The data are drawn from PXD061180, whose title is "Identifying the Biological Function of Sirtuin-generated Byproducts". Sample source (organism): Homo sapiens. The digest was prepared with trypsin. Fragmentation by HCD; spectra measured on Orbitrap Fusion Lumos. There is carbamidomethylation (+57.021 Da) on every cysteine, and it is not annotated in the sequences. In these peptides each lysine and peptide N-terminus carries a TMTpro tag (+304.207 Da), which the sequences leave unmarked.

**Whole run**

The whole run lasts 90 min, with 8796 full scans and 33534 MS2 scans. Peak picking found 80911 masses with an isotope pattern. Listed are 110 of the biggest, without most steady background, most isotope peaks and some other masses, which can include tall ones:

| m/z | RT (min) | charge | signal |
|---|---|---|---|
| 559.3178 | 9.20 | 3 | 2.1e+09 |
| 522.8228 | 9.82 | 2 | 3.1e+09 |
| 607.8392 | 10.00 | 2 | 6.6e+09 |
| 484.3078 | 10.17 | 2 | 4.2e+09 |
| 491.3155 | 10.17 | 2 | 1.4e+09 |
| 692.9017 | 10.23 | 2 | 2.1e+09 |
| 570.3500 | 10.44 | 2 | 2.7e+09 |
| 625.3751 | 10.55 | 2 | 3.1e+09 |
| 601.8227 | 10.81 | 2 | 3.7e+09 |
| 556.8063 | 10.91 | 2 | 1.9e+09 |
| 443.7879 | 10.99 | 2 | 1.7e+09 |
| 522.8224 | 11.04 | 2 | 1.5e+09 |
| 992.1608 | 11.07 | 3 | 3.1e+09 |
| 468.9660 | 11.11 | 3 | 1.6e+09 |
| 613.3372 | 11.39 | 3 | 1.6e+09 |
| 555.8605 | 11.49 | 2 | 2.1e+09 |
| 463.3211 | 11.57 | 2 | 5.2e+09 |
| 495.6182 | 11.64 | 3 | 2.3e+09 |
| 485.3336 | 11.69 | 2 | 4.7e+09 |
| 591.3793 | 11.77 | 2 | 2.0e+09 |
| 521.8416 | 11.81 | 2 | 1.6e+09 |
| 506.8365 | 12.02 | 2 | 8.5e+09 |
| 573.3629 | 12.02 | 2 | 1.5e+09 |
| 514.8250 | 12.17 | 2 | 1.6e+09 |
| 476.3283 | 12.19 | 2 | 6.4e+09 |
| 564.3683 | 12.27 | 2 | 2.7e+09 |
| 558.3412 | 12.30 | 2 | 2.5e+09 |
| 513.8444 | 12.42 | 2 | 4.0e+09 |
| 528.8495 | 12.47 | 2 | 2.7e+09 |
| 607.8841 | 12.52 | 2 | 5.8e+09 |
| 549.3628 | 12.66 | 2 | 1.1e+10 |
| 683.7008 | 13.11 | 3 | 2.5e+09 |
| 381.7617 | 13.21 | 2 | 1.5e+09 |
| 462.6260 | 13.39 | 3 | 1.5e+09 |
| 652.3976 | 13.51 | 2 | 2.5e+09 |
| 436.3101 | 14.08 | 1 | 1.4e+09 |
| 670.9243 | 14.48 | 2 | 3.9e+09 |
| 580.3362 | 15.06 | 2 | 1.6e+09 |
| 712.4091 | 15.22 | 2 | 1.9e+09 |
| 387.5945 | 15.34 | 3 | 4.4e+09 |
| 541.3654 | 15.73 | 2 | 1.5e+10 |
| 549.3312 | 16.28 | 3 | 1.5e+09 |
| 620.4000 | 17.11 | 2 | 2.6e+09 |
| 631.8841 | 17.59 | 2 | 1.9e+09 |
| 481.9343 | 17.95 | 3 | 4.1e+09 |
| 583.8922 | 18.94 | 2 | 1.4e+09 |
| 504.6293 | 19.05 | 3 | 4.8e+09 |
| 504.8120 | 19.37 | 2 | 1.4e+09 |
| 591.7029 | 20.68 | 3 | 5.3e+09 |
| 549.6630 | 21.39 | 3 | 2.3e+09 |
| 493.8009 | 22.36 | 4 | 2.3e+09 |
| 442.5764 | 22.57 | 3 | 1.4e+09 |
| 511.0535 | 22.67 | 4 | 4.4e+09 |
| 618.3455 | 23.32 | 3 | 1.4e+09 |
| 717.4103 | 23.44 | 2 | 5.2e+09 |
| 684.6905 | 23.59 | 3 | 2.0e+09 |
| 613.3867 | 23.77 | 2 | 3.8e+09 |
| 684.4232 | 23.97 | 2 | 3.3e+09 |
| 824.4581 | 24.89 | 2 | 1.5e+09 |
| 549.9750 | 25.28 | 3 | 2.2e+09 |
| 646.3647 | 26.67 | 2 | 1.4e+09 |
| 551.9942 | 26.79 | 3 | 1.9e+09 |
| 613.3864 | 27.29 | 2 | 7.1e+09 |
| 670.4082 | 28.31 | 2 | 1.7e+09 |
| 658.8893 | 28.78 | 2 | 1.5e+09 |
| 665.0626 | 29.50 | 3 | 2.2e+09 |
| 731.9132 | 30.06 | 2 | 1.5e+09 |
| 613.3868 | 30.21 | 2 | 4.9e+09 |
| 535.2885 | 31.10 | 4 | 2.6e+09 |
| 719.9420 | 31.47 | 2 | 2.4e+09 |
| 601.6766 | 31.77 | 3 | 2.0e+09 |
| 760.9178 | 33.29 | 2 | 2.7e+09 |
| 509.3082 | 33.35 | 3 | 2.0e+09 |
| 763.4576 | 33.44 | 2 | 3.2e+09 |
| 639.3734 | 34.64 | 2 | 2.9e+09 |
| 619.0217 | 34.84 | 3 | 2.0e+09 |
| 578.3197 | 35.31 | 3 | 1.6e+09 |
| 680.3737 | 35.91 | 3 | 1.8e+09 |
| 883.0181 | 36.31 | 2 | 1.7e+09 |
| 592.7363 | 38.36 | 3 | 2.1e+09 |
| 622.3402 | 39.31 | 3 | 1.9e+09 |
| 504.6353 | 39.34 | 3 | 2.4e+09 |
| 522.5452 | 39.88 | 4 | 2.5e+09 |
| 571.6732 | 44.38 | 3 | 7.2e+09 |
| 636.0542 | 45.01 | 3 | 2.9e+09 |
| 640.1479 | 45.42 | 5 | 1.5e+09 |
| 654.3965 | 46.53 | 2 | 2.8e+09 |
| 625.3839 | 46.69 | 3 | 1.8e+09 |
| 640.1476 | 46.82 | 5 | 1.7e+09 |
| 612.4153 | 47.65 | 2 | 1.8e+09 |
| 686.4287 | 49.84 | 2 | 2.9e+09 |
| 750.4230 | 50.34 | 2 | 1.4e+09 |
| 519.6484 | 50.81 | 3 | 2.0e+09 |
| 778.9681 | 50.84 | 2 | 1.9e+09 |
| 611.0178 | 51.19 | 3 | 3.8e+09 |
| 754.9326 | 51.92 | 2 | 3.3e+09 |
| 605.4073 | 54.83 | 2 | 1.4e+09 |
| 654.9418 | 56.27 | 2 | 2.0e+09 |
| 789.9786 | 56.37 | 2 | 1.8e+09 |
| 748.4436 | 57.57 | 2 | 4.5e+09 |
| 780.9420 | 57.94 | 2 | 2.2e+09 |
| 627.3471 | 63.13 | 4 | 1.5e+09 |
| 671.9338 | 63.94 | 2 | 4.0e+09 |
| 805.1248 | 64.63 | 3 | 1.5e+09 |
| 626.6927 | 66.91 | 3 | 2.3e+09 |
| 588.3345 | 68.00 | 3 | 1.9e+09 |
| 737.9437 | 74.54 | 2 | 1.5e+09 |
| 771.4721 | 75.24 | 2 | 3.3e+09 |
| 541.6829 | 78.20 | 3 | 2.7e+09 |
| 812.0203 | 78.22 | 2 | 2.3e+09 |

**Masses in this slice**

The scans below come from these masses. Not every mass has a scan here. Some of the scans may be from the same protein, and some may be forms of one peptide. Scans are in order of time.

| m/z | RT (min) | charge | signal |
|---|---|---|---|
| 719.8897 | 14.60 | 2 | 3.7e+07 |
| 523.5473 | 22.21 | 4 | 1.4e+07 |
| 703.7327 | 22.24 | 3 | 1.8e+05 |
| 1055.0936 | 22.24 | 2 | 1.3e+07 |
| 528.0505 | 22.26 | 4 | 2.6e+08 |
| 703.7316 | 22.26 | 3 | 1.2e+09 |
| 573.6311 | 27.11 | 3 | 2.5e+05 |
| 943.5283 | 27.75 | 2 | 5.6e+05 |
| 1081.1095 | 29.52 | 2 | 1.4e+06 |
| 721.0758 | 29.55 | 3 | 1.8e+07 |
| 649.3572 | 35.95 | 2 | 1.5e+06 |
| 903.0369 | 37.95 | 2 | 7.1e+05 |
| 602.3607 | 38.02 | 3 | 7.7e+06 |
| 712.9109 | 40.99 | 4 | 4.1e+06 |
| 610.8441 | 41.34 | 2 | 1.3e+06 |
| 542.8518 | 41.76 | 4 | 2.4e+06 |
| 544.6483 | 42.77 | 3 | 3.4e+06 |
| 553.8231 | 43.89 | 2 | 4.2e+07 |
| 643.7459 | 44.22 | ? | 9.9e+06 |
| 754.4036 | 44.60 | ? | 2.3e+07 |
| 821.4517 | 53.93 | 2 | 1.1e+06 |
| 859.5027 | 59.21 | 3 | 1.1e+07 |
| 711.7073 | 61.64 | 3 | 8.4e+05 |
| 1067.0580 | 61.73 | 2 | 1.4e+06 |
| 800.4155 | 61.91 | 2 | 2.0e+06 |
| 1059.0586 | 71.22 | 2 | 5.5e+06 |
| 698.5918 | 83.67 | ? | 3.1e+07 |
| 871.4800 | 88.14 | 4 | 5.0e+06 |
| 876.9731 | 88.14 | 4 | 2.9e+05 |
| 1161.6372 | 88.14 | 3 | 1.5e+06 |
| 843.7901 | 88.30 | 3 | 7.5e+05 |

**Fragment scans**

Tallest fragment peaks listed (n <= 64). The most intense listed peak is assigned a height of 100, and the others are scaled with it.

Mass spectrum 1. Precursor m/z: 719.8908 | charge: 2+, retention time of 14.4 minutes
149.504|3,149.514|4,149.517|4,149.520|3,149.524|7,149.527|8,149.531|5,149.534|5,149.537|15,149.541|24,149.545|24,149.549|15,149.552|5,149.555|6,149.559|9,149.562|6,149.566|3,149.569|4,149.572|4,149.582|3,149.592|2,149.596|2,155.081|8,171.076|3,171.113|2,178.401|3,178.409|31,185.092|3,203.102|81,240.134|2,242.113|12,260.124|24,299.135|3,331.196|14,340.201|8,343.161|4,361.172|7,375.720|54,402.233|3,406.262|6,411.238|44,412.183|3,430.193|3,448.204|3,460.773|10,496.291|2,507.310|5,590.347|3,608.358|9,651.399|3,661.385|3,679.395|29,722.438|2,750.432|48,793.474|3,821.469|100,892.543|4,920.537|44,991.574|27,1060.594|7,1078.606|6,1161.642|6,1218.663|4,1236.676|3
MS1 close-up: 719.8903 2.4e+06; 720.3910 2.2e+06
What each peak is: y(2) (203.10), y(3) (260.12), y(4) (361.17), y(5) (448.20), b(1) (406.26), b(2) (507.31), b(3) (608.36), b(4) (679.40), b(5) (750.43), b(6) (821.47), b(7) (920.54), b(8) (991.57), b(9) (1078.61), b(11) (1236.68), y(2)-H2O (185.09), y(3)-H2O (242.11), y(4)-H2O (343.16), y(5)-H2O (430.19), b(3)-H2O (590.35), b(4)-H2O (661.39), b(9)-H2O (1060.59), b(10)-H2O (1161.64), b(11)-H2O (1218.66), a(4) (651.40), a(5) (722.44), a(6) (793.47), a(7) (892.54), int. GP (155.08), int. AV (171.11)
Matches:
- TTTAAAVASTGPS - 99%

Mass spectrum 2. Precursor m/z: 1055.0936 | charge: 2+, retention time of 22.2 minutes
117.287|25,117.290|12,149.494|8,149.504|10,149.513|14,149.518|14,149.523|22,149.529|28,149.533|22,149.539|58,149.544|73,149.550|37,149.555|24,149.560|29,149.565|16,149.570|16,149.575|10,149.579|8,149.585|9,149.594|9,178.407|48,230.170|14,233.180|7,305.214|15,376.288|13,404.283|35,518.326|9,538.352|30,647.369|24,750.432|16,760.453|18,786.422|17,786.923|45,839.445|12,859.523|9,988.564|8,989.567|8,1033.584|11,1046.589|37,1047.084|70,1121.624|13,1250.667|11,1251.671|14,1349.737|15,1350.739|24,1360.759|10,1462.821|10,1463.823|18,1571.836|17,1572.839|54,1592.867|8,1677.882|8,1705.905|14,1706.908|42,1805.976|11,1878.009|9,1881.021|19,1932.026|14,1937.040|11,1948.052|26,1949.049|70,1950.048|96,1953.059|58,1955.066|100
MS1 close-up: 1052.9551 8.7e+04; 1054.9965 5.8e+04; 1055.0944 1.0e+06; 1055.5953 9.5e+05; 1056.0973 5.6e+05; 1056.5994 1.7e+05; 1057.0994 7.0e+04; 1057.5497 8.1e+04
What each peak is: y(2) (538.35), y(4) (750.43), y(7) (1121.62), y(8) (1250.67), y(9) (1349.74), y(10) (1462.82), y(12) (1705.91), b(1) (404.28), b(2) (518.33), b(3) (647.37), b(4) (760.45), b(5) (859.52), b(6) (988.56), b(11) (1571.84), b(11)++ (786.42), a(1) (376.29), parent-NH3++ (1046.59), tag ion (305.21), b(6) 13C (989.57), parent-NH3++ 13C (1047.08), y(8) 13C (1251.67), y(9) 13C (1350.74)
Matches:
- VNEIVETNRPDSK - 99%

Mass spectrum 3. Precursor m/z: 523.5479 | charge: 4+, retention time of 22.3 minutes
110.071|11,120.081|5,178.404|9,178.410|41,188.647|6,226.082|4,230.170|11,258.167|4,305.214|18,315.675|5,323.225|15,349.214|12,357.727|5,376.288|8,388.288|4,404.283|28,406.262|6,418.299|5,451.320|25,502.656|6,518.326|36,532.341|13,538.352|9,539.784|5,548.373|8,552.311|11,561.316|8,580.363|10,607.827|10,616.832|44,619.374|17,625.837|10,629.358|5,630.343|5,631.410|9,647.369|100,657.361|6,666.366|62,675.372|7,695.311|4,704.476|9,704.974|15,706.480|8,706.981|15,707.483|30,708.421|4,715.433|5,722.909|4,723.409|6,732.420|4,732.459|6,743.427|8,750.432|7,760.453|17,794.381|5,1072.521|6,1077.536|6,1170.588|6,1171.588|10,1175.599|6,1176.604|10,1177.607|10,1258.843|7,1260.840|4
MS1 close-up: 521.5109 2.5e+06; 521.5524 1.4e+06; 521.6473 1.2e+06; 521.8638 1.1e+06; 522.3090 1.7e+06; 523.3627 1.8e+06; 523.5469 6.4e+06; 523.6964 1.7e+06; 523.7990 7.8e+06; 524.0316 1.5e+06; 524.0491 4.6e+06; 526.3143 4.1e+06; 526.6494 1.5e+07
What each peak is: no ion series assigned
Matches: unknown

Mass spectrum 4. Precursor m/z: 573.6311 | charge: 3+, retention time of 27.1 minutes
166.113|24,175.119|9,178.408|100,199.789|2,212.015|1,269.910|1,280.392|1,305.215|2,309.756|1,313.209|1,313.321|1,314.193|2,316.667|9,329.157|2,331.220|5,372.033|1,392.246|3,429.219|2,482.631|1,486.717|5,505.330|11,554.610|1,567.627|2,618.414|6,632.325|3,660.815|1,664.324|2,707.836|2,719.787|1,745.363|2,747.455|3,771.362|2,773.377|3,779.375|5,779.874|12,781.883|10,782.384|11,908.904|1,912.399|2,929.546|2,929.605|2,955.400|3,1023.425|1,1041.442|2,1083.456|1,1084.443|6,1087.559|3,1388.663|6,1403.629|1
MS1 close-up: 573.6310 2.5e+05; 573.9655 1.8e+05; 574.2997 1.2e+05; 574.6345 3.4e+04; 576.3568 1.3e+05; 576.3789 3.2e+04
What each peak is: y(1) (175.12), y(2) (331.22), y(2)++ (166.11), y(4) (632.33), y(4)++ (316.67), y(8)++ (486.72), y(11)++ (664.32), b(1) (392.25), b(2) (505.33), b(3) (618.41), b(4) (747.46), b(8) (1087.56), b(10) (1388.66), y(2)-H2O (313.21), y(2)-NH3 (314.19), y(3)-NH3 (429.22), y(8)-NH3 (955.40), y(9)-H2O (1083.46), y(9)-NH3 (1084.44), parent-H2O+++ (567.63), tag ion (305.22)
Matches:
- SLIEEGGD(-18.01)WDRR - 55%
- SLIEE(-18.01)GGDWDRR - 30%

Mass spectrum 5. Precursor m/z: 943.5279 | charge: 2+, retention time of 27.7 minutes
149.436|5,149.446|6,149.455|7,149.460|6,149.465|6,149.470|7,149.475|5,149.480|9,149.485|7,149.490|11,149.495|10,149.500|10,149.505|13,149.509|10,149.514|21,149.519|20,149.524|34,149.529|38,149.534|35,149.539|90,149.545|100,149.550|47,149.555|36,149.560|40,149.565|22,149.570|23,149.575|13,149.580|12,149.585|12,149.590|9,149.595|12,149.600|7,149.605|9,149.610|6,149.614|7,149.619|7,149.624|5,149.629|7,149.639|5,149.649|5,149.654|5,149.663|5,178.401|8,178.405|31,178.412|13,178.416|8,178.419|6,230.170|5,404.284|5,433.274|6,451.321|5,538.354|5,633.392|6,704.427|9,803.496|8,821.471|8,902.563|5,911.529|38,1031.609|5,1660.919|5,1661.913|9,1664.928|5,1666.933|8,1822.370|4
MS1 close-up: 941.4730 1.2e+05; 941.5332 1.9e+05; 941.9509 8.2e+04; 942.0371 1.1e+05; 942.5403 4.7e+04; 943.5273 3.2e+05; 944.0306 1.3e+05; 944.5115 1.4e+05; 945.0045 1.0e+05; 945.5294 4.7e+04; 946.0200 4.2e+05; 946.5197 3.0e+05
What each peak is: y(1) (451.32), b(1) (433.27), b(3) (633.39), b(4) (704.43), b(5) (803.50), b(6) (902.56), b(7) (1031.61), parent-CH4SO++ (911.53)
Matches:
- QSLAVVEQEM(+15.99)K - 55%

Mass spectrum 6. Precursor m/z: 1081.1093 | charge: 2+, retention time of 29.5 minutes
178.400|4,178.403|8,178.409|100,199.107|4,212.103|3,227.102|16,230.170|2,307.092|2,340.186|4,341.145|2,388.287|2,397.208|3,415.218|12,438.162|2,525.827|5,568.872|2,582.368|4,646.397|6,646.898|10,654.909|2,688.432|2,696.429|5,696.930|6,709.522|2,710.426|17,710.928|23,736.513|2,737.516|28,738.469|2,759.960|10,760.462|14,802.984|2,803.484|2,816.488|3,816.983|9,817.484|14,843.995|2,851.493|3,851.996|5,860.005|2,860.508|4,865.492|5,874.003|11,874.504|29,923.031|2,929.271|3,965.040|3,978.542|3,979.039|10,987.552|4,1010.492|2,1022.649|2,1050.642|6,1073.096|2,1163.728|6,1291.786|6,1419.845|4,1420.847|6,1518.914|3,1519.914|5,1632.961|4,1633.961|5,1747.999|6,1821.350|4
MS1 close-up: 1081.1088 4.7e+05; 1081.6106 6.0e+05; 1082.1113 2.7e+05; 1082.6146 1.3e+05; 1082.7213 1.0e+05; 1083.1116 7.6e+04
What each peak is: y(4) (415.22), b(1) (737.52), b(4) (1050.64), b(5) (1163.73), b(6) (1291.79), b(7) (1419.85), b(7)++ (710.43), b(8) (1518.91), b(8)++ (759.96), b(9) (1632.96), b(9)++ (816.98), b(10)++ (874.00), y(4)-H2O (397.21), b(10)-NH3++ (865.49), b(12)-NH3++ (978.54), a(1) (709.52), a(4) (1022.65), int. PEL (340.19), int. NPE (341.15), b(7)++ 13C (710.93), b(8)++ 13C (760.46), b(9)++ 13C (817.48), b(7) 13C (1420.85), b(9) 13C (1633.96)
Matches:
- KPSEIQQVNNPELG - 99%

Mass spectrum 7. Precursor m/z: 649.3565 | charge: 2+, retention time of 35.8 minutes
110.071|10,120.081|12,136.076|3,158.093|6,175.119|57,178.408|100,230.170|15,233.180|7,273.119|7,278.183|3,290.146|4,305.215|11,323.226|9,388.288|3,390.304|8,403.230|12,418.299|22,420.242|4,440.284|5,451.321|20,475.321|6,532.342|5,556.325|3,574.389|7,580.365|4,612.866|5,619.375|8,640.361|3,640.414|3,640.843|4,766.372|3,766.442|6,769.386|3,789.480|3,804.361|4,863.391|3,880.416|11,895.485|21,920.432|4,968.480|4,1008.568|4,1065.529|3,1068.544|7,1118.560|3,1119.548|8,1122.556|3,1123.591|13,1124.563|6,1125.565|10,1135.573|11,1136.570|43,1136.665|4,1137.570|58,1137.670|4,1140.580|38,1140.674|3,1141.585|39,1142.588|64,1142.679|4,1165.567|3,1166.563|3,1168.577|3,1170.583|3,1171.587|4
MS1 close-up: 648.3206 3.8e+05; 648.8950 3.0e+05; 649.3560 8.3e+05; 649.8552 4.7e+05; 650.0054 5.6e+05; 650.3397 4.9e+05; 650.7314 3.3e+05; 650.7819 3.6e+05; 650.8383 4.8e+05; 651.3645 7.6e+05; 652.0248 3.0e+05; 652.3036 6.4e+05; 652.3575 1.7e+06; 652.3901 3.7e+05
What each peak is: y(1) (175.12), y(2) (290.15), y(3) (403.23), y(6) (766.37), y(7) (880.42), b(1) (418.30), b(2) (532.34), b(3) (619.38), b(4) (766.44), b(5) (895.49), b(6) (1008.57), b(7) (1123.59), y(1)-NH3 (158.09), y(2)-NH3 (273.12), y(7)-NH3 (863.39), a(1) (390.30), parent-NH3++ (640.84), imm F (120.08), tag ion (305.22)
Matches:
- INSFELDR - 99%

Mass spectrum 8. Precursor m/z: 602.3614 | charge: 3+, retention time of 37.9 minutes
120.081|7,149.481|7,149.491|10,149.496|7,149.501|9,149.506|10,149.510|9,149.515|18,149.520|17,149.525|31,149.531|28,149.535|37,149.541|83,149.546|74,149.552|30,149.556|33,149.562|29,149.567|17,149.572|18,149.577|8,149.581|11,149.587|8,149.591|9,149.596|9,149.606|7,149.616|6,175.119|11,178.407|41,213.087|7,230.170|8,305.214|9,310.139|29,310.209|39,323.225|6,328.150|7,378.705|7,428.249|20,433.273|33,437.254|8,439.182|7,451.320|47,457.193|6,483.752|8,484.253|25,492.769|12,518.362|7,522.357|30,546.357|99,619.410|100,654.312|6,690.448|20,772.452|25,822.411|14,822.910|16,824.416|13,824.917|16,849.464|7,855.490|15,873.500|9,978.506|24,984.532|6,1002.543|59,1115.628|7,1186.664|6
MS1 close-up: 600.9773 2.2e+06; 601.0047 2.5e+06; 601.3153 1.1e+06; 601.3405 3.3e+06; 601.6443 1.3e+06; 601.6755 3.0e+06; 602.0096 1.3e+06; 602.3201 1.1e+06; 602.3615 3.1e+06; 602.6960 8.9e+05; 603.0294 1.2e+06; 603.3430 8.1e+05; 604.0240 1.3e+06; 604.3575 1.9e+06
What each peak is: y(1) (451.32), y(2) (522.36), y(3) (619.41), y(3)++ (310.21), y(4) (690.45), b(1) (433.27), b(2) (546.36), b(4) (772.45), b(5) (873.50), b(6) (1002.54), b(7) (1115.63), b(8) (1186.66), b(5)-H2O (855.49), b(6)-H2O (984.53), a(2) (518.36), int. PET-H2O (310.14), int. PET (328.15), int. PETE (457.19), tag ion (305.21)
Matches:
- QLPETEIAPAK - 99%

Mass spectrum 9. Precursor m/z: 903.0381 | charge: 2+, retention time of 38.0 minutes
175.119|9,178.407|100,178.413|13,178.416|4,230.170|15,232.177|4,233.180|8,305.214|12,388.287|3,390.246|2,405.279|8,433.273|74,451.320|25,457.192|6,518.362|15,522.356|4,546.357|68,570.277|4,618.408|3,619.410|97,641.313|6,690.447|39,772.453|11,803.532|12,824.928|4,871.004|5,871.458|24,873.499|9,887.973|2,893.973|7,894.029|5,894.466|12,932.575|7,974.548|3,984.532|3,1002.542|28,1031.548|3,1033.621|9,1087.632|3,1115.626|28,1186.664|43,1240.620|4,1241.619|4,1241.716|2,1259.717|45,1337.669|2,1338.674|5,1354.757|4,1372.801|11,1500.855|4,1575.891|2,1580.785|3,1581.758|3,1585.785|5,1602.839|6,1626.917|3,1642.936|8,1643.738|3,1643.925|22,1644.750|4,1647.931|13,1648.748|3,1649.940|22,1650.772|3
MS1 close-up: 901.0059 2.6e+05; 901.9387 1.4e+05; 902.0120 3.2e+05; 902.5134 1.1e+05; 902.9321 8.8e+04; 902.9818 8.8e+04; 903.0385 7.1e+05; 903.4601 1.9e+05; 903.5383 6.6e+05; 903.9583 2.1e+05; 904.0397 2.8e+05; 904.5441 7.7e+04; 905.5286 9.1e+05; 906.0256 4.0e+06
The same neutral mass as scan 8, in a different charge state and at about the same time. Shared peaks include that scan's b(5), b(6), b(7), b(8), y(1), y(2), y(3) and y(4).
What each peak is: y(1) (451.32), y(2) (522.36), y(3) (619.41), y(4) (690.45), y(5) (803.53), y(6) (932.58), y(7) (1033.62), y(9) (1259.72), y(10) (1372.80), b(1) (433.27), b(2) (546.36), b(4) (772.45), b(5) (873.50), b(6) (1002.54), b(7) (1115.63), b(8) (1186.66), b(10) (1354.76), y(9)-H2O (1241.72), b(6)-H2O (984.53), a(1) (405.28), a(2) (518.36), a(6) (974.55), a(7) (1087.63), parent-H2O++ (894.03), int. PETE (457.19), int. PETEI (570.28), int. PETEIA (641.31), tag ion (305.21)
Matches:
- QLPETEIAPAK - 99%

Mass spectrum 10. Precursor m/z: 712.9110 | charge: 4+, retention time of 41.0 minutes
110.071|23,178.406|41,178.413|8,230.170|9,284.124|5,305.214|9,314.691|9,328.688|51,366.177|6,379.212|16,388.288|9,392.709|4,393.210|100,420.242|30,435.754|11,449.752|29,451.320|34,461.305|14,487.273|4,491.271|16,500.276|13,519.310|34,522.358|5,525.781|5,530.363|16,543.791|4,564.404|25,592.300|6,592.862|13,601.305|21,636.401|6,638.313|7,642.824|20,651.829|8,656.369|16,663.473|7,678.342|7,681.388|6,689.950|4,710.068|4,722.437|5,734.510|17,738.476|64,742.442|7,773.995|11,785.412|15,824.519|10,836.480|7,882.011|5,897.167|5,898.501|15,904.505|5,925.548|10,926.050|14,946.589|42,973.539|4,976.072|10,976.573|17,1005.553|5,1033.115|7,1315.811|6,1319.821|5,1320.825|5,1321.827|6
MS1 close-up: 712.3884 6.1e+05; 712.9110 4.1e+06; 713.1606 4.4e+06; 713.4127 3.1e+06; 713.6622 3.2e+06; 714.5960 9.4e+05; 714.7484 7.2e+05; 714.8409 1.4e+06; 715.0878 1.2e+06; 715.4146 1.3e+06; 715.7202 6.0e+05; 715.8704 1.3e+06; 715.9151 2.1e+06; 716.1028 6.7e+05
What each peak is: y(1) (451.32), y(2) (564.40), y(3) (663.47), y(4) (734.51), y(6) (946.59), y(7)++ (689.95), y(8)++ (738.48), y(9)++ (774.00), y(10)++ (824.52), y(12)++ (925.55), y(13)++ (976.07), b(1) (420.24), b(2) (519.31), b(3) (656.37), b(3)++ (328.69), b(4) (785.41), b(4)++ (393.21), b(5) (898.50), b(5)++ (449.75), b(6)++ (500.28), b(7)++ (543.79), b(8)++ (601.31), b(9)++ (651.83), b(6)-H2O++ (491.27), b(8)-H2O++ (592.30), b(9)-H2O++ (642.82), b(10)-H2O++ (678.34), int. PDA (284.12), int. VHE (366.18), int. PK (530.36), int. PKPD (742.44), imm H (110.07), tag ion (305.21), y(12)++ 13C (926.05), y(13)++ 13C (976.57)
Matches:
- DVHEITSDTAPKPDAVLK - 99%

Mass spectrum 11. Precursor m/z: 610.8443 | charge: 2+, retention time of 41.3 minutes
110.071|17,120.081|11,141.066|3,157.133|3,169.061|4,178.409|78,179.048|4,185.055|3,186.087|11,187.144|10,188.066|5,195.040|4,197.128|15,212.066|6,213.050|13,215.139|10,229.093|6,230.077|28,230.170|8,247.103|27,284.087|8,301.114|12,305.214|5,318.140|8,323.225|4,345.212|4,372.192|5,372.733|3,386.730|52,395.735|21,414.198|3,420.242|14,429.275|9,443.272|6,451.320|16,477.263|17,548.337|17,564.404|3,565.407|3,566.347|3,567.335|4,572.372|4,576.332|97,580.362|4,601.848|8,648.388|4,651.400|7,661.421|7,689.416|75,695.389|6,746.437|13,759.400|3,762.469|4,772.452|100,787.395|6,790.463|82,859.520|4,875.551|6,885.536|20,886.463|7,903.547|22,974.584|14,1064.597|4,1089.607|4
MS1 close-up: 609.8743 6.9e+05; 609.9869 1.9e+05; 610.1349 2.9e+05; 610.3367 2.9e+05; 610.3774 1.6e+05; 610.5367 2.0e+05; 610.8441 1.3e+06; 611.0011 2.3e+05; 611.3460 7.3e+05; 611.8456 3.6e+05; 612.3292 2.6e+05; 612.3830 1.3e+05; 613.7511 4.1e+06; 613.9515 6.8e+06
What each peak is: y(2) (247.10), y(3) (318.14), b(1) (420.24), b(2) (477.26), b(3) (576.33), b(4) (689.42), b(5) (790.46), b(6) (903.55), b(7) (974.58), y(2)-H2O (229.09), y(2)-NH3 (230.08), y(3)-NH3 (301.11), y(4)-NH3 (414.20), b(5)-H2O (772.45), b(6)-H2O (885.54), a(3) (548.34), a(4) (661.42), a(5) (762.47), a(6) (875.55), int. AN (186.09), int. LT-CO (187.14), int. LT-H2O (197.13), int. LT (215.14), tag ion (305.21)
Matches:
- DGVLTLANN - 99%

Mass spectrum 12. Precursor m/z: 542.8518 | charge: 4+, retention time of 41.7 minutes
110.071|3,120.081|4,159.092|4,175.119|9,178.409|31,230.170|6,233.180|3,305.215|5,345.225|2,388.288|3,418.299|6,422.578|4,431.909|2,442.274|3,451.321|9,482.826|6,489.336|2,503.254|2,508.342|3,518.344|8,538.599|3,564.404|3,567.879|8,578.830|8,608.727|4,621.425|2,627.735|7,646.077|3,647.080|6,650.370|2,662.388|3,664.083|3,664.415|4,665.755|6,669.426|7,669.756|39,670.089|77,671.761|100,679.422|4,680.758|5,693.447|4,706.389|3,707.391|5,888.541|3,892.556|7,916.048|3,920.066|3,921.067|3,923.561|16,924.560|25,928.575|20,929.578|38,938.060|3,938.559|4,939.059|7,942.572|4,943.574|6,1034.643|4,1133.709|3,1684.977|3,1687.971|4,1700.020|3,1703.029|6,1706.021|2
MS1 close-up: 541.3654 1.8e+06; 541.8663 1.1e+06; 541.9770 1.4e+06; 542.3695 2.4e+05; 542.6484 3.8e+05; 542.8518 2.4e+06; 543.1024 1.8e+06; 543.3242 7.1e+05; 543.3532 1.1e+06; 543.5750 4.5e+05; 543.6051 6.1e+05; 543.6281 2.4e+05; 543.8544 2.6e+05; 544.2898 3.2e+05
What each peak is: y(1) (175.12), y(3) (345.23), y(6) (1034.64), y(7) (1133.71), b(1) (418.30), b(3)++ (482.83), b(4)++ (518.34), b(5)++ (567.88), b(8)+++ (608.73), b(9)+++ (627.74), parent-NH3++++ (538.60), imm W (159.09), tag ion (305.22)
Matches:
- LNKAVWAKGIR - 90%

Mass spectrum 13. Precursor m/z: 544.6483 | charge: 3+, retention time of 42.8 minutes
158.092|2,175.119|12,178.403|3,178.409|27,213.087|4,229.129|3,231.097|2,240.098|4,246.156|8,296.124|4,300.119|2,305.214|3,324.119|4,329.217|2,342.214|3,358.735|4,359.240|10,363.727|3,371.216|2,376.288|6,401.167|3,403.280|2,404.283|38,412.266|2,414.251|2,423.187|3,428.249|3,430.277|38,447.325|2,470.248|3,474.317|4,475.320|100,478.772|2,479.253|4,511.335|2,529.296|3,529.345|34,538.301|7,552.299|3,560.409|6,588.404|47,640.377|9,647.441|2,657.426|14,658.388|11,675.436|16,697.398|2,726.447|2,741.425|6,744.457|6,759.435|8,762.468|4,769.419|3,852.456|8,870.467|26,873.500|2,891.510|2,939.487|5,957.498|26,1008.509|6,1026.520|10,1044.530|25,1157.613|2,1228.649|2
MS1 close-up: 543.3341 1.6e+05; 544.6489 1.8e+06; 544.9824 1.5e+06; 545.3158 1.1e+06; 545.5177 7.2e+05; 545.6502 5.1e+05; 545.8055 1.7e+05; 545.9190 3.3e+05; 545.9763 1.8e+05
What each peak is: y(1) (175.12), y(2) (246.16), y(3) (359.24), y(4) (430.28), y(5) (529.35), y(6) (658.39), y(7) (741.43), y(7)++ (371.22), y(8) (870.47), y(9) (957.50), y(9)++ (479.25), y(10) (1044.53), y(11) (1157.61), y(12) (1228.65), b(1) (404.28), b(2) (475.32), b(3) (588.40), b(4) (675.44), b(5) (762.47), b(6) (891.51), y(1)-NH3 (158.09), y(2)-NH3 (229.13), y(3)-NH3 (342.21), y(4)-H2O (412.27), y(6)-H2O (640.38), y(8)-H2O (852.46), y(9)-H2O (939.49), y(9)-H2O++ (470.25), y(10)-H2O (1026.52), b(4)-H2O (657.43), b(5)-H2O (744.46), b(6)-H2O (873.50), a(1) (376.29), a(2) (447.33), a(3) (560.41), a(4) (647.44), int. ET(-18.01) (213.09), int. SET(-18.01) (300.12), tag ion (305.21)
Matches:
- VALSSET(-18.01)EVALAR - 75%
- VALSSE(-18.01)TEVALAR - 10%

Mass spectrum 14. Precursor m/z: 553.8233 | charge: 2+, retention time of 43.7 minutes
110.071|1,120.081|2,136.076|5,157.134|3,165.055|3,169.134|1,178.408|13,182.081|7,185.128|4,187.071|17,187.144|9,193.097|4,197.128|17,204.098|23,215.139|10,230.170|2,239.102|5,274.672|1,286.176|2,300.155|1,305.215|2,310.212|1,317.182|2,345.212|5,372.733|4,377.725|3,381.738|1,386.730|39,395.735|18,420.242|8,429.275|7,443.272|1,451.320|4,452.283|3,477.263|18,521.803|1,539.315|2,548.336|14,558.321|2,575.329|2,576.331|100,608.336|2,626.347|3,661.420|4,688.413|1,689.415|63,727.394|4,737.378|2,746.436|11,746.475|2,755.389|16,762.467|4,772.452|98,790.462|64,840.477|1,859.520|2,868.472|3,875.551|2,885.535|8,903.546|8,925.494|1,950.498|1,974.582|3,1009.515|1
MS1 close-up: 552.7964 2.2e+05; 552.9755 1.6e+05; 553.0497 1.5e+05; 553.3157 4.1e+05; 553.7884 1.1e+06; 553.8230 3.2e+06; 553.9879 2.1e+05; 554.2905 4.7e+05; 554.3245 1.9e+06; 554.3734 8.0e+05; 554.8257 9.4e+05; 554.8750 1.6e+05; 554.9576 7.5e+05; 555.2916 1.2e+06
Relative to scan 11, this peptide measures about 114.04 Da lighter. Recurring here: that scan's b(1), b(2), b(3), b(4), b(5), b(6) and b(7). Shifted by that mass: scan 11's y(3) to 204.10 (y(2) here).
What each peak is: y(2) (204.10), y(3) (317.18), b(1) (420.24), b(2) (477.26), b(3) (576.33), b(4) (689.42), b(5) (790.46), b(6) (903.55), b(7) (974.58), y(2)-NH3 (187.07), y(3)-NH3 (300.16), b(3)-H2O (558.32), b(5)-H2O (772.45), b(6)-H2O (885.54), a(3) (548.34), a(4) (661.42), a(5) (762.47), a(6) (875.55), int. LA-CO (157.13), int. LA (185.13), int. LT-CO (187.14), int. LT-H2O (197.13), int. LT (215.14), int. TLA (286.18), tag ion (305.22)
Matches:
- DGVLTLAN - 99%

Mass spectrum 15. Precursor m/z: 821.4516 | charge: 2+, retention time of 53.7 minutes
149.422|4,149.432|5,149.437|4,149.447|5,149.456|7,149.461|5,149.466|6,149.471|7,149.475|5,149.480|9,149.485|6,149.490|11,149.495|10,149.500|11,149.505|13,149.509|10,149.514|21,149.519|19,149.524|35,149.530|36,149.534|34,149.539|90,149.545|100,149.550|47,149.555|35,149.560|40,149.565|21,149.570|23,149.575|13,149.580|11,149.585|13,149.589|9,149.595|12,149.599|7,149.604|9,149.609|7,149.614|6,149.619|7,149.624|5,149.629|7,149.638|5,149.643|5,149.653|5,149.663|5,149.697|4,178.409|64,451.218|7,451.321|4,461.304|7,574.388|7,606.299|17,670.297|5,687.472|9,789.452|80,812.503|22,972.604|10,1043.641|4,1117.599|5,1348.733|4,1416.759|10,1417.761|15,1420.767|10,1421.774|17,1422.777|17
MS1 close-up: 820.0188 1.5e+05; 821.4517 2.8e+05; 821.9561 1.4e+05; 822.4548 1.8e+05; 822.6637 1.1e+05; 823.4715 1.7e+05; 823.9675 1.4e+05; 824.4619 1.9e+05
What each peak is: y(5) (670.30), b(2) (461.30), b(3) (574.39), b(4) (687.47), b(7) (972.60), b(8) (1043.64), y(5)-CH4SO (606.30), y(10)-CH4SO (1117.60), parent-CH4SO++ (789.45)
Matches:
- GVLLLGDAYNM(+15.99)R - 90%

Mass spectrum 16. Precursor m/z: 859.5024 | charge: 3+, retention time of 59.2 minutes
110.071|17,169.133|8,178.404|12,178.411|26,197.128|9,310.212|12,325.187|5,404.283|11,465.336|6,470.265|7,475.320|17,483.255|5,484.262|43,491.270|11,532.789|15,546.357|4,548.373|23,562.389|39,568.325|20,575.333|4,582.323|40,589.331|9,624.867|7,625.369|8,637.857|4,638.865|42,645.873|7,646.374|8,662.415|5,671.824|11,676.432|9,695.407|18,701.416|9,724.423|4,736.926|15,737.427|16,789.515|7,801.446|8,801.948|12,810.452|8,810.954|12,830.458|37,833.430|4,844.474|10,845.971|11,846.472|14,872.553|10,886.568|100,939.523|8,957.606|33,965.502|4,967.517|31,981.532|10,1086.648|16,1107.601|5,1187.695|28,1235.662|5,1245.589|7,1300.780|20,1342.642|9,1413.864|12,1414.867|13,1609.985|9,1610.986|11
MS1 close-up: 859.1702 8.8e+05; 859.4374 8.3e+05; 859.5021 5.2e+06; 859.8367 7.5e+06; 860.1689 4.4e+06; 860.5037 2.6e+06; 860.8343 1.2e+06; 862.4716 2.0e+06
What each peak is: y(2) (548.37), y(3) (662.42), y(5) (872.55), y(12) (1609.99), b(1) (404.28), b(2) (475.32), b(4) (701.42), b(5) (830.46), b(6) (967.52), b(6)++ (484.26), b(7)++ (532.79), b(8)++ (589.33), b(9)++ (645.87), a(6) (939.52), int. PLN (325.19), imm H (110.07), b(9)++ 13C (646.37), y(12) 13C (1610.99)
Matches:
- VAPEEHPILLTEAPLNPK - 99%

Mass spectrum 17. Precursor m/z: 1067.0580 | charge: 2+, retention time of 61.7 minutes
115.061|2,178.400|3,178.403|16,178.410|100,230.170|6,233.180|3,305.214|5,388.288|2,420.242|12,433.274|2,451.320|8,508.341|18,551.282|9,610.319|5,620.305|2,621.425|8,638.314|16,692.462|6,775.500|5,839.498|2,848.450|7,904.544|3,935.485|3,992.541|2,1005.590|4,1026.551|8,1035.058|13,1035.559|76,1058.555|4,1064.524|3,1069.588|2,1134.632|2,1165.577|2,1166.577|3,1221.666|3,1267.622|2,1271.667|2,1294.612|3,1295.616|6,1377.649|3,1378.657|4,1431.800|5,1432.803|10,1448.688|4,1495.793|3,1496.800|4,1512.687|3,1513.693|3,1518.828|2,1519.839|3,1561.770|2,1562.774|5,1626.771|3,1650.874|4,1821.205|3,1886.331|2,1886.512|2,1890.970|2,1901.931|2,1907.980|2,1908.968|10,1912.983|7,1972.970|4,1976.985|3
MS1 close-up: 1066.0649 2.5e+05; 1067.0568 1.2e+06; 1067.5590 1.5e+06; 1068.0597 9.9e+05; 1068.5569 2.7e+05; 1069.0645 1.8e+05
What each peak is: y(1) (451.32), y(2) (508.34), y(3) (621.43), y(4) (692.46), y(5) (839.50), y(7) (1069.59), y(11) (1495.79), b(1) (420.24), b(2) (551.28), b(3) (638.31), b(5) (848.45), b(6) (935.49), b(7) (1064.52), b(8) (1165.58), b(9) (1294.61), b(11) (1512.69), y(5)-CH4SO (775.50), y(6)-CH4SO (904.54), y(7)-CH4SO (1005.59), y(8)-CH4SO (1134.63), y(9)-CH4SO (1221.67), y(11)-CH4SO (1431.80), y(12)-CH4SO (1518.83), b(3)-H2O (620.31), b(10)-CH4SO (1377.65), b(11)-CH4SO (1448.69), b(12)-CH4SO (1561.77), a(3) (610.32), parent-CH4SO++ (1035.06), tag ion (305.21), b(8) 13C (1166.58), b(10)-CH4SO 13C (1378.66), y(11) 13C (1496.80), b(11) 13C (1513.69), y(12)-CH4SO 13C (1519.84)
Matches:
- DMSPLSETEM(+15.99)ALGK - 99%

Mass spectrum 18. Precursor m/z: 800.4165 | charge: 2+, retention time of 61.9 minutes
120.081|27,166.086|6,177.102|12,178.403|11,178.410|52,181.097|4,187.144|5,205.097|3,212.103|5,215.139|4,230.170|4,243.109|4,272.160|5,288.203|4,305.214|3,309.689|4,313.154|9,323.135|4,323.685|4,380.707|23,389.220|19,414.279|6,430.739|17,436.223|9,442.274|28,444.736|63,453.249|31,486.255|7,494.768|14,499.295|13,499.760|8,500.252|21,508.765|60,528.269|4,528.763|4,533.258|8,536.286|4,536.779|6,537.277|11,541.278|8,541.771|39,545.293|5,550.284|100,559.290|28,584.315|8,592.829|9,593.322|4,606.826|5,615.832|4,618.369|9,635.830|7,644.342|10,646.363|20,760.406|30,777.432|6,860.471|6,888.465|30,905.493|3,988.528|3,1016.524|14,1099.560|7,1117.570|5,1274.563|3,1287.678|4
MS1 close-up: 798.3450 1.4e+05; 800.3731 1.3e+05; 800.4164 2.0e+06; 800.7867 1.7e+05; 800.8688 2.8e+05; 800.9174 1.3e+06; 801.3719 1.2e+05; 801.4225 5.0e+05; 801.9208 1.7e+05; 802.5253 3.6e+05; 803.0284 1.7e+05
What each peak is: y(1) (166.09), y(2) (313.15), b(1) (442.27), b(2) (499.30), b(3) (646.36), b(4) (760.41), b(5) (888.47), b(5)++ (444.74), b(6) (1016.52), b(6)++ (508.77), b(7) (1117.57), b(7)++ (559.29), b(8)++ (615.83), b(9) (1287.68), b(9)++ (644.34), b(5)-NH3++ (436.22), b(6)-H2O++ (499.76), b(6)-NH3++ (500.25), b(7)-H2O (1099.56), b(7)-H2O++ (550.28), b(8)-H2O++ (606.83), b(9)-NH3++ (635.83), a(1) (414.28), a(3) (618.37), a(5) (860.47), a(6) (988.53), int. GF-CO (177.10), int. TL-CO (187.14), int. GF (205.10), int. TL (215.14), int. NQ (243.11), int. TLG (272.16), imm F (120.08), tag ion (305.21)
Matches:
- HGFNQQTLGFF - 99%

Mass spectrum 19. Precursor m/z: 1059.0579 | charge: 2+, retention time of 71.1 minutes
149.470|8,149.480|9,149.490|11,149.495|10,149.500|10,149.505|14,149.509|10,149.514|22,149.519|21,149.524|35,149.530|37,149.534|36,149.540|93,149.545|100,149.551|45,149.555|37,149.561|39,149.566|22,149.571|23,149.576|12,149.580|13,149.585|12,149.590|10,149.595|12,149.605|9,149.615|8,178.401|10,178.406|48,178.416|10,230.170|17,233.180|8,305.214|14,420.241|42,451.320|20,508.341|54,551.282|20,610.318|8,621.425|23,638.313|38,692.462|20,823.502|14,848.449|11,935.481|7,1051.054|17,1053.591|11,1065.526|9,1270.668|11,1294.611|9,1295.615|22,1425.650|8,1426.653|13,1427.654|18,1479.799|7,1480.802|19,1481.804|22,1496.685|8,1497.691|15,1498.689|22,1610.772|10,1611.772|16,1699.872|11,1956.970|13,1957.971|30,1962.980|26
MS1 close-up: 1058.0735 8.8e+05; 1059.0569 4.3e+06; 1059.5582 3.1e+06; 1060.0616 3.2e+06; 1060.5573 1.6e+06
Against scan 17, the neutral mass is about 16.00 Da lighter. Recurring here: that scan's b(3), b(5), b(6), b(9), y(1), y(2), y(3) and y(4). Shifted by that mass: that scan's b(11) to 1496.69, y(5) to 823.50, y(7) to 1053.59, y(11) to 1479.80.
What each peak is: y(1) (451.32), y(2) (508.34), y(3) (621.43), y(4) (692.46), y(5) (823.50), y(7) (1053.59), y(11) (1479.80), b(1) (420.24), b(2) (551.28), b(3) (638.31), b(5) (848.45), b(6) (935.48), b(9) (1294.61), b(10) (1425.65), b(11) (1496.69), a(3) (610.32), tag ion (305.21), b(10) 13C (1426.65), b(10) 13C2 (1427.65)
Matches:
- DMSPLSETEMALGK - 99%

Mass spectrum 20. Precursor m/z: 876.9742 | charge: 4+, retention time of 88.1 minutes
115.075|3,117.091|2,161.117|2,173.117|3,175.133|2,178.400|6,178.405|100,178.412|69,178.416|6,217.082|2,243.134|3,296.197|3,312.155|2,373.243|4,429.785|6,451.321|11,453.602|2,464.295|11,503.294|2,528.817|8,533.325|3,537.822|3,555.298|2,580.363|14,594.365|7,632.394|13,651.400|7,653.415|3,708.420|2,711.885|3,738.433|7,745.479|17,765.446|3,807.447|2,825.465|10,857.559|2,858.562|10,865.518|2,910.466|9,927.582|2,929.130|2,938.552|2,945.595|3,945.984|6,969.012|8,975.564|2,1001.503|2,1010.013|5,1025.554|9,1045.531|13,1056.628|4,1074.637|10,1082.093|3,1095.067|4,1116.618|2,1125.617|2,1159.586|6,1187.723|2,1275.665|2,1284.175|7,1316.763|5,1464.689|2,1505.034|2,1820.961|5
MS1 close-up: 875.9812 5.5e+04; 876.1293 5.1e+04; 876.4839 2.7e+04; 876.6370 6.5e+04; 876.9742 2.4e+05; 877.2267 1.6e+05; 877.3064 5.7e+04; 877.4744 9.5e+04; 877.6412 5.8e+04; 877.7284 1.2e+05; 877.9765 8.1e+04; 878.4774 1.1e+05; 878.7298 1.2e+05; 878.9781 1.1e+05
What each peak is: y(1) (451.32), y(2) (580.36), y(3) (651.40), y(4) (738.43), y(5) (825.47), y(6) (938.55), y(14)++ (910.47), y(15)++ (945.98), y(16)++ (1010.01), y(17)++ (1045.53), y(18)++ (1095.07), y(19)++ (1159.59), b(2) (533.33), b(3) (632.39), b(4) (745.48), b(5) (858.56), b(6) (945.60), b(7) (1074.64), b(8) (1187.72), b(9) (1316.76), y(5)-H2O (807.45), y(16)-NH3++ (1001.50), b(6)-H2O (927.58), b(7)-H2O (1056.63)
Matches:
- DLVLLSEIEVAQANDIISSTEISSAEK with a sodium ion in place of a proton (+21.982 Da) (unlocalised) - 90%

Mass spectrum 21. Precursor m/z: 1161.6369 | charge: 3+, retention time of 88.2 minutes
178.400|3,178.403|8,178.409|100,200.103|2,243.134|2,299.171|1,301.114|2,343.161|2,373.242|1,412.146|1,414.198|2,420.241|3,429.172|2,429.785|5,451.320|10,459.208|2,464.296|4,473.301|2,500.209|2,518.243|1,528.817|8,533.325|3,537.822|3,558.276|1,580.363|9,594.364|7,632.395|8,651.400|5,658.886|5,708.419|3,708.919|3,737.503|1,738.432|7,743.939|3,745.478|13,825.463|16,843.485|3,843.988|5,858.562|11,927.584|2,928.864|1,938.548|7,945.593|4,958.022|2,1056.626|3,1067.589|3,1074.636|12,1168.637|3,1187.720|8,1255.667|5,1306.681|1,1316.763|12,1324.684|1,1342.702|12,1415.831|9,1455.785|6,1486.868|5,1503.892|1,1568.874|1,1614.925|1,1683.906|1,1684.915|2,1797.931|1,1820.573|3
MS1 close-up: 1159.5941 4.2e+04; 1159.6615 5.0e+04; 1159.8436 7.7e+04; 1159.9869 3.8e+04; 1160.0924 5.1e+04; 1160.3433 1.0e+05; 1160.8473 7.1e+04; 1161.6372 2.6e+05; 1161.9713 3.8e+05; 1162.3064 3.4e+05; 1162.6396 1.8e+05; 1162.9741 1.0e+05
Against scan 20, the neutral mass is about 21.98 Da lighter. Shared peaks include that scan's b(8), b(9), y(1), y(2), y(3), y(4), y(5) and y(6).
What each peak is: y(1) (451.32), y(2) (580.36), y(3) (651.40), y(4) (738.43), y(5) (825.46), y(6) (938.55), y(7) (1067.59), y(8) (1168.64), y(9) (1255.67), y(10) (1342.70), y(11) (1455.79), y(12) (1568.87), y(13) (1683.91), y(14) (1797.93), b(1) (420.24), b(2) (533.33), b(3) (632.40), b(4) (745.48), b(5) (858.56), b(6) (945.59), b(7) (1074.64), b(8) (1187.72), b(9) (1316.76), b(10) (1415.83), b(11) (1486.87), b(12) (1614.93), y(10)-H2O (1324.68), b(6)-H2O (927.58), b(7)-H2O (1056.63), int. AQ (200.10), int. EI (243.13), int. VAQ (299.17), int. AND (301.11), int. NDI (343.16), int. ANDI (414.20), int. QAND (429.17), int. SEIE (459.21), y(13) 13C (1684.92)
Matches:
- DLVLLSEIEVAQANDIISSTEISSAEK - 99%

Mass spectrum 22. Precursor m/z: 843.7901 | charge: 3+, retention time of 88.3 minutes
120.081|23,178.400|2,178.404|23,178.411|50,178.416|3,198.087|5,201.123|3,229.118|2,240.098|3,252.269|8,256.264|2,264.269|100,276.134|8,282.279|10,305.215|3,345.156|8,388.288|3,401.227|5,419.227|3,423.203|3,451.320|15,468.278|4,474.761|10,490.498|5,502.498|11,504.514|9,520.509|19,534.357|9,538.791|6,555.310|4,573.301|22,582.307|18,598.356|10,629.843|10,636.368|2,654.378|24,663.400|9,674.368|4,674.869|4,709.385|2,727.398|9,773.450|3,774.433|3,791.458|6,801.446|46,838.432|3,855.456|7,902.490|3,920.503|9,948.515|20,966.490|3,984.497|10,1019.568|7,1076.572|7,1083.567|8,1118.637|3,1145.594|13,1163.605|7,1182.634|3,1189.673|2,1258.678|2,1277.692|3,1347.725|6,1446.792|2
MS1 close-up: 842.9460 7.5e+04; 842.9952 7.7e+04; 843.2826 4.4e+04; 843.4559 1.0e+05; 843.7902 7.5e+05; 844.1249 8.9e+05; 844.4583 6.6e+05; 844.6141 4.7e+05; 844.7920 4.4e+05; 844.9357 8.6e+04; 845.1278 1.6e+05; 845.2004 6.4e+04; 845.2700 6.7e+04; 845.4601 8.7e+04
What each peak is: y(1) (451.32), y(2) (598.36), y(3) (727.40), y(4) (855.46), y(5) (984.50), y(6) (1083.57), y(7) (1182.63), b(1) (468.28), b(2) (555.31), b(3) (654.38), b(4) (801.45), b(5) (948.52), b(6) (1076.57), b(7) (1163.61), b(9) (1347.73), b(10) (1446.79), y(2)-CH4SO (534.36), y(3)-CH4SO (663.40), y(3)-H2O (709.39), y(4)-CH4SO (791.46), y(4)-NH3 (838.43), y(4)-H2O++ (419.23), y(5)-CH4SO (920.50), y(5)-H2O (966.49), y(6)-CH4SO (1019.57), y(7)-CH4SO (1118.64), y(8)-CH4SO (1189.67), b(3)-H2O (636.37), b(7)-H2O (1145.59), b(8)-H2O (1258.68), a(4) (773.45), int. FFQ (423.20), imm F (120.08), tag ion (305.22)
Matches:
- YSVFFQSLAVVEQEM(+15.99)K - 99%

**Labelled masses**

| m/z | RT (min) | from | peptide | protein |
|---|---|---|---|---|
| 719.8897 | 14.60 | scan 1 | TTTAAAVASTGPS | MAP4 |
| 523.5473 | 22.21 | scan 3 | unlabelled | - |
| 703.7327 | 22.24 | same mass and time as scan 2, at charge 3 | VNEIVETNRPDSK | PSMD6 |
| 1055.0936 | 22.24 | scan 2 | VNEIVETNRPDSK | PSMD6 |
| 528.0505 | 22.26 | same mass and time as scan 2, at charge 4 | VNEIVETNRPDSK | PSMD6 |
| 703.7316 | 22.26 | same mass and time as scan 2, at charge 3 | VNEIVETNRPDSK | PSMD6 |
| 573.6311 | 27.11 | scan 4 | SLIEEGGD(-18.01)WDRR (site uncertain) | PSMD6 |
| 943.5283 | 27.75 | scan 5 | QSLAVVEQEM(+15.99)K (uncertain) | PSMD6, if the peptide is right |
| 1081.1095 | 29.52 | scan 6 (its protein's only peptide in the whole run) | KPSEIQQVNNPELG | PALLD (rests on one peptide) |
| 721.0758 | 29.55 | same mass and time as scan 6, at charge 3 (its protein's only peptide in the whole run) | KPSEIQQVNNPELG | PALLD (rests on one peptide) |
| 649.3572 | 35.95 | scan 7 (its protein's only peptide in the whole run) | INSFELDR | ALG14 (rests on one peptide) |
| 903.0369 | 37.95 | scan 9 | QLPETEIAPAK | MAP4 |
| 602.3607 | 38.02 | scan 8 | QLPETEIAPAK | MAP4 |
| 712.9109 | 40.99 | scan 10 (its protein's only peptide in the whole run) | DVHEITSDTAPKPDAVLK | ARID4B (rests on one peptide) |
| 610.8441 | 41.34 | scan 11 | DGVLTLANN | MAP4 |
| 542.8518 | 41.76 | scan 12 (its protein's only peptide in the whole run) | LNKAVWAKGIR | RPL31 (rests on one peptide) |
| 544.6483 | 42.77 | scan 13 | VALSSET(-18.01)EVALAR (site uncertain) | MAP4 |
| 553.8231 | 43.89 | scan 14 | DGVLTLAN | MAP4 |
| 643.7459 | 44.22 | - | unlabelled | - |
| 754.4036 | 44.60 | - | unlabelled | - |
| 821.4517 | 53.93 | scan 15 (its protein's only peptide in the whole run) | GVLLLGDAYNM(+15.99)R | SQLE (rests on one peptide) |
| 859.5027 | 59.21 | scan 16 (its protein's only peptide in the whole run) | VAPEEHPILLTEAPLNPK | POTEE (or a close relative) (rests on one peptide) |
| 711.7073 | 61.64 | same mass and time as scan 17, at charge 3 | DMSPLSETEM(+15.99)ALGK | MAP4 |
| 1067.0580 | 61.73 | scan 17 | DMSPLSETEM(+15.99)ALGK | MAP4 |
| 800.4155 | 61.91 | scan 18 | HGFNQQTLGFF | ZMPSTE24 |
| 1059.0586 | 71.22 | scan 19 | DMSPLSETEMALGK | MAP4 |
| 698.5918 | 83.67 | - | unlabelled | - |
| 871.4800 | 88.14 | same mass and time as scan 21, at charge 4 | DLVLLSEIEVAQANDIISSTEISSAEK | MAP4 |
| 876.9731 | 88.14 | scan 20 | DLVLLSEIEVAQANDIISSTEISSAEK, carrying a sodium ion in place of a proton (+21.982 Da) at an undetermined site | MAP4 |
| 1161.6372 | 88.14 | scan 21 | DLVLLSEIEVAQANDIISSTEISSAEK | MAP4 |
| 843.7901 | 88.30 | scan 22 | YSVFFQSLAVVEQEM(+15.99)K | PSMD6 |

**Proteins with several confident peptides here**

- Scans 1, 8, 9, 11, 13, 14, 17, 19, 20 and 21: 7 peptides of Microtubule-associated protein 4 (MAP4, P27816). These scans cover residues 409-448, 480-490, 505-518, 561-569 and 810-822 of its 1152 residues.
- Scans 2, 4 and 22: 3 peptides of 26S proteasome non-ATPase regulatory subunit 6 (PSMD6, Q15008). These scans cover residues 166-177, 268-283 and 350-362 of its 389 residues. Scan 5 may belong here too.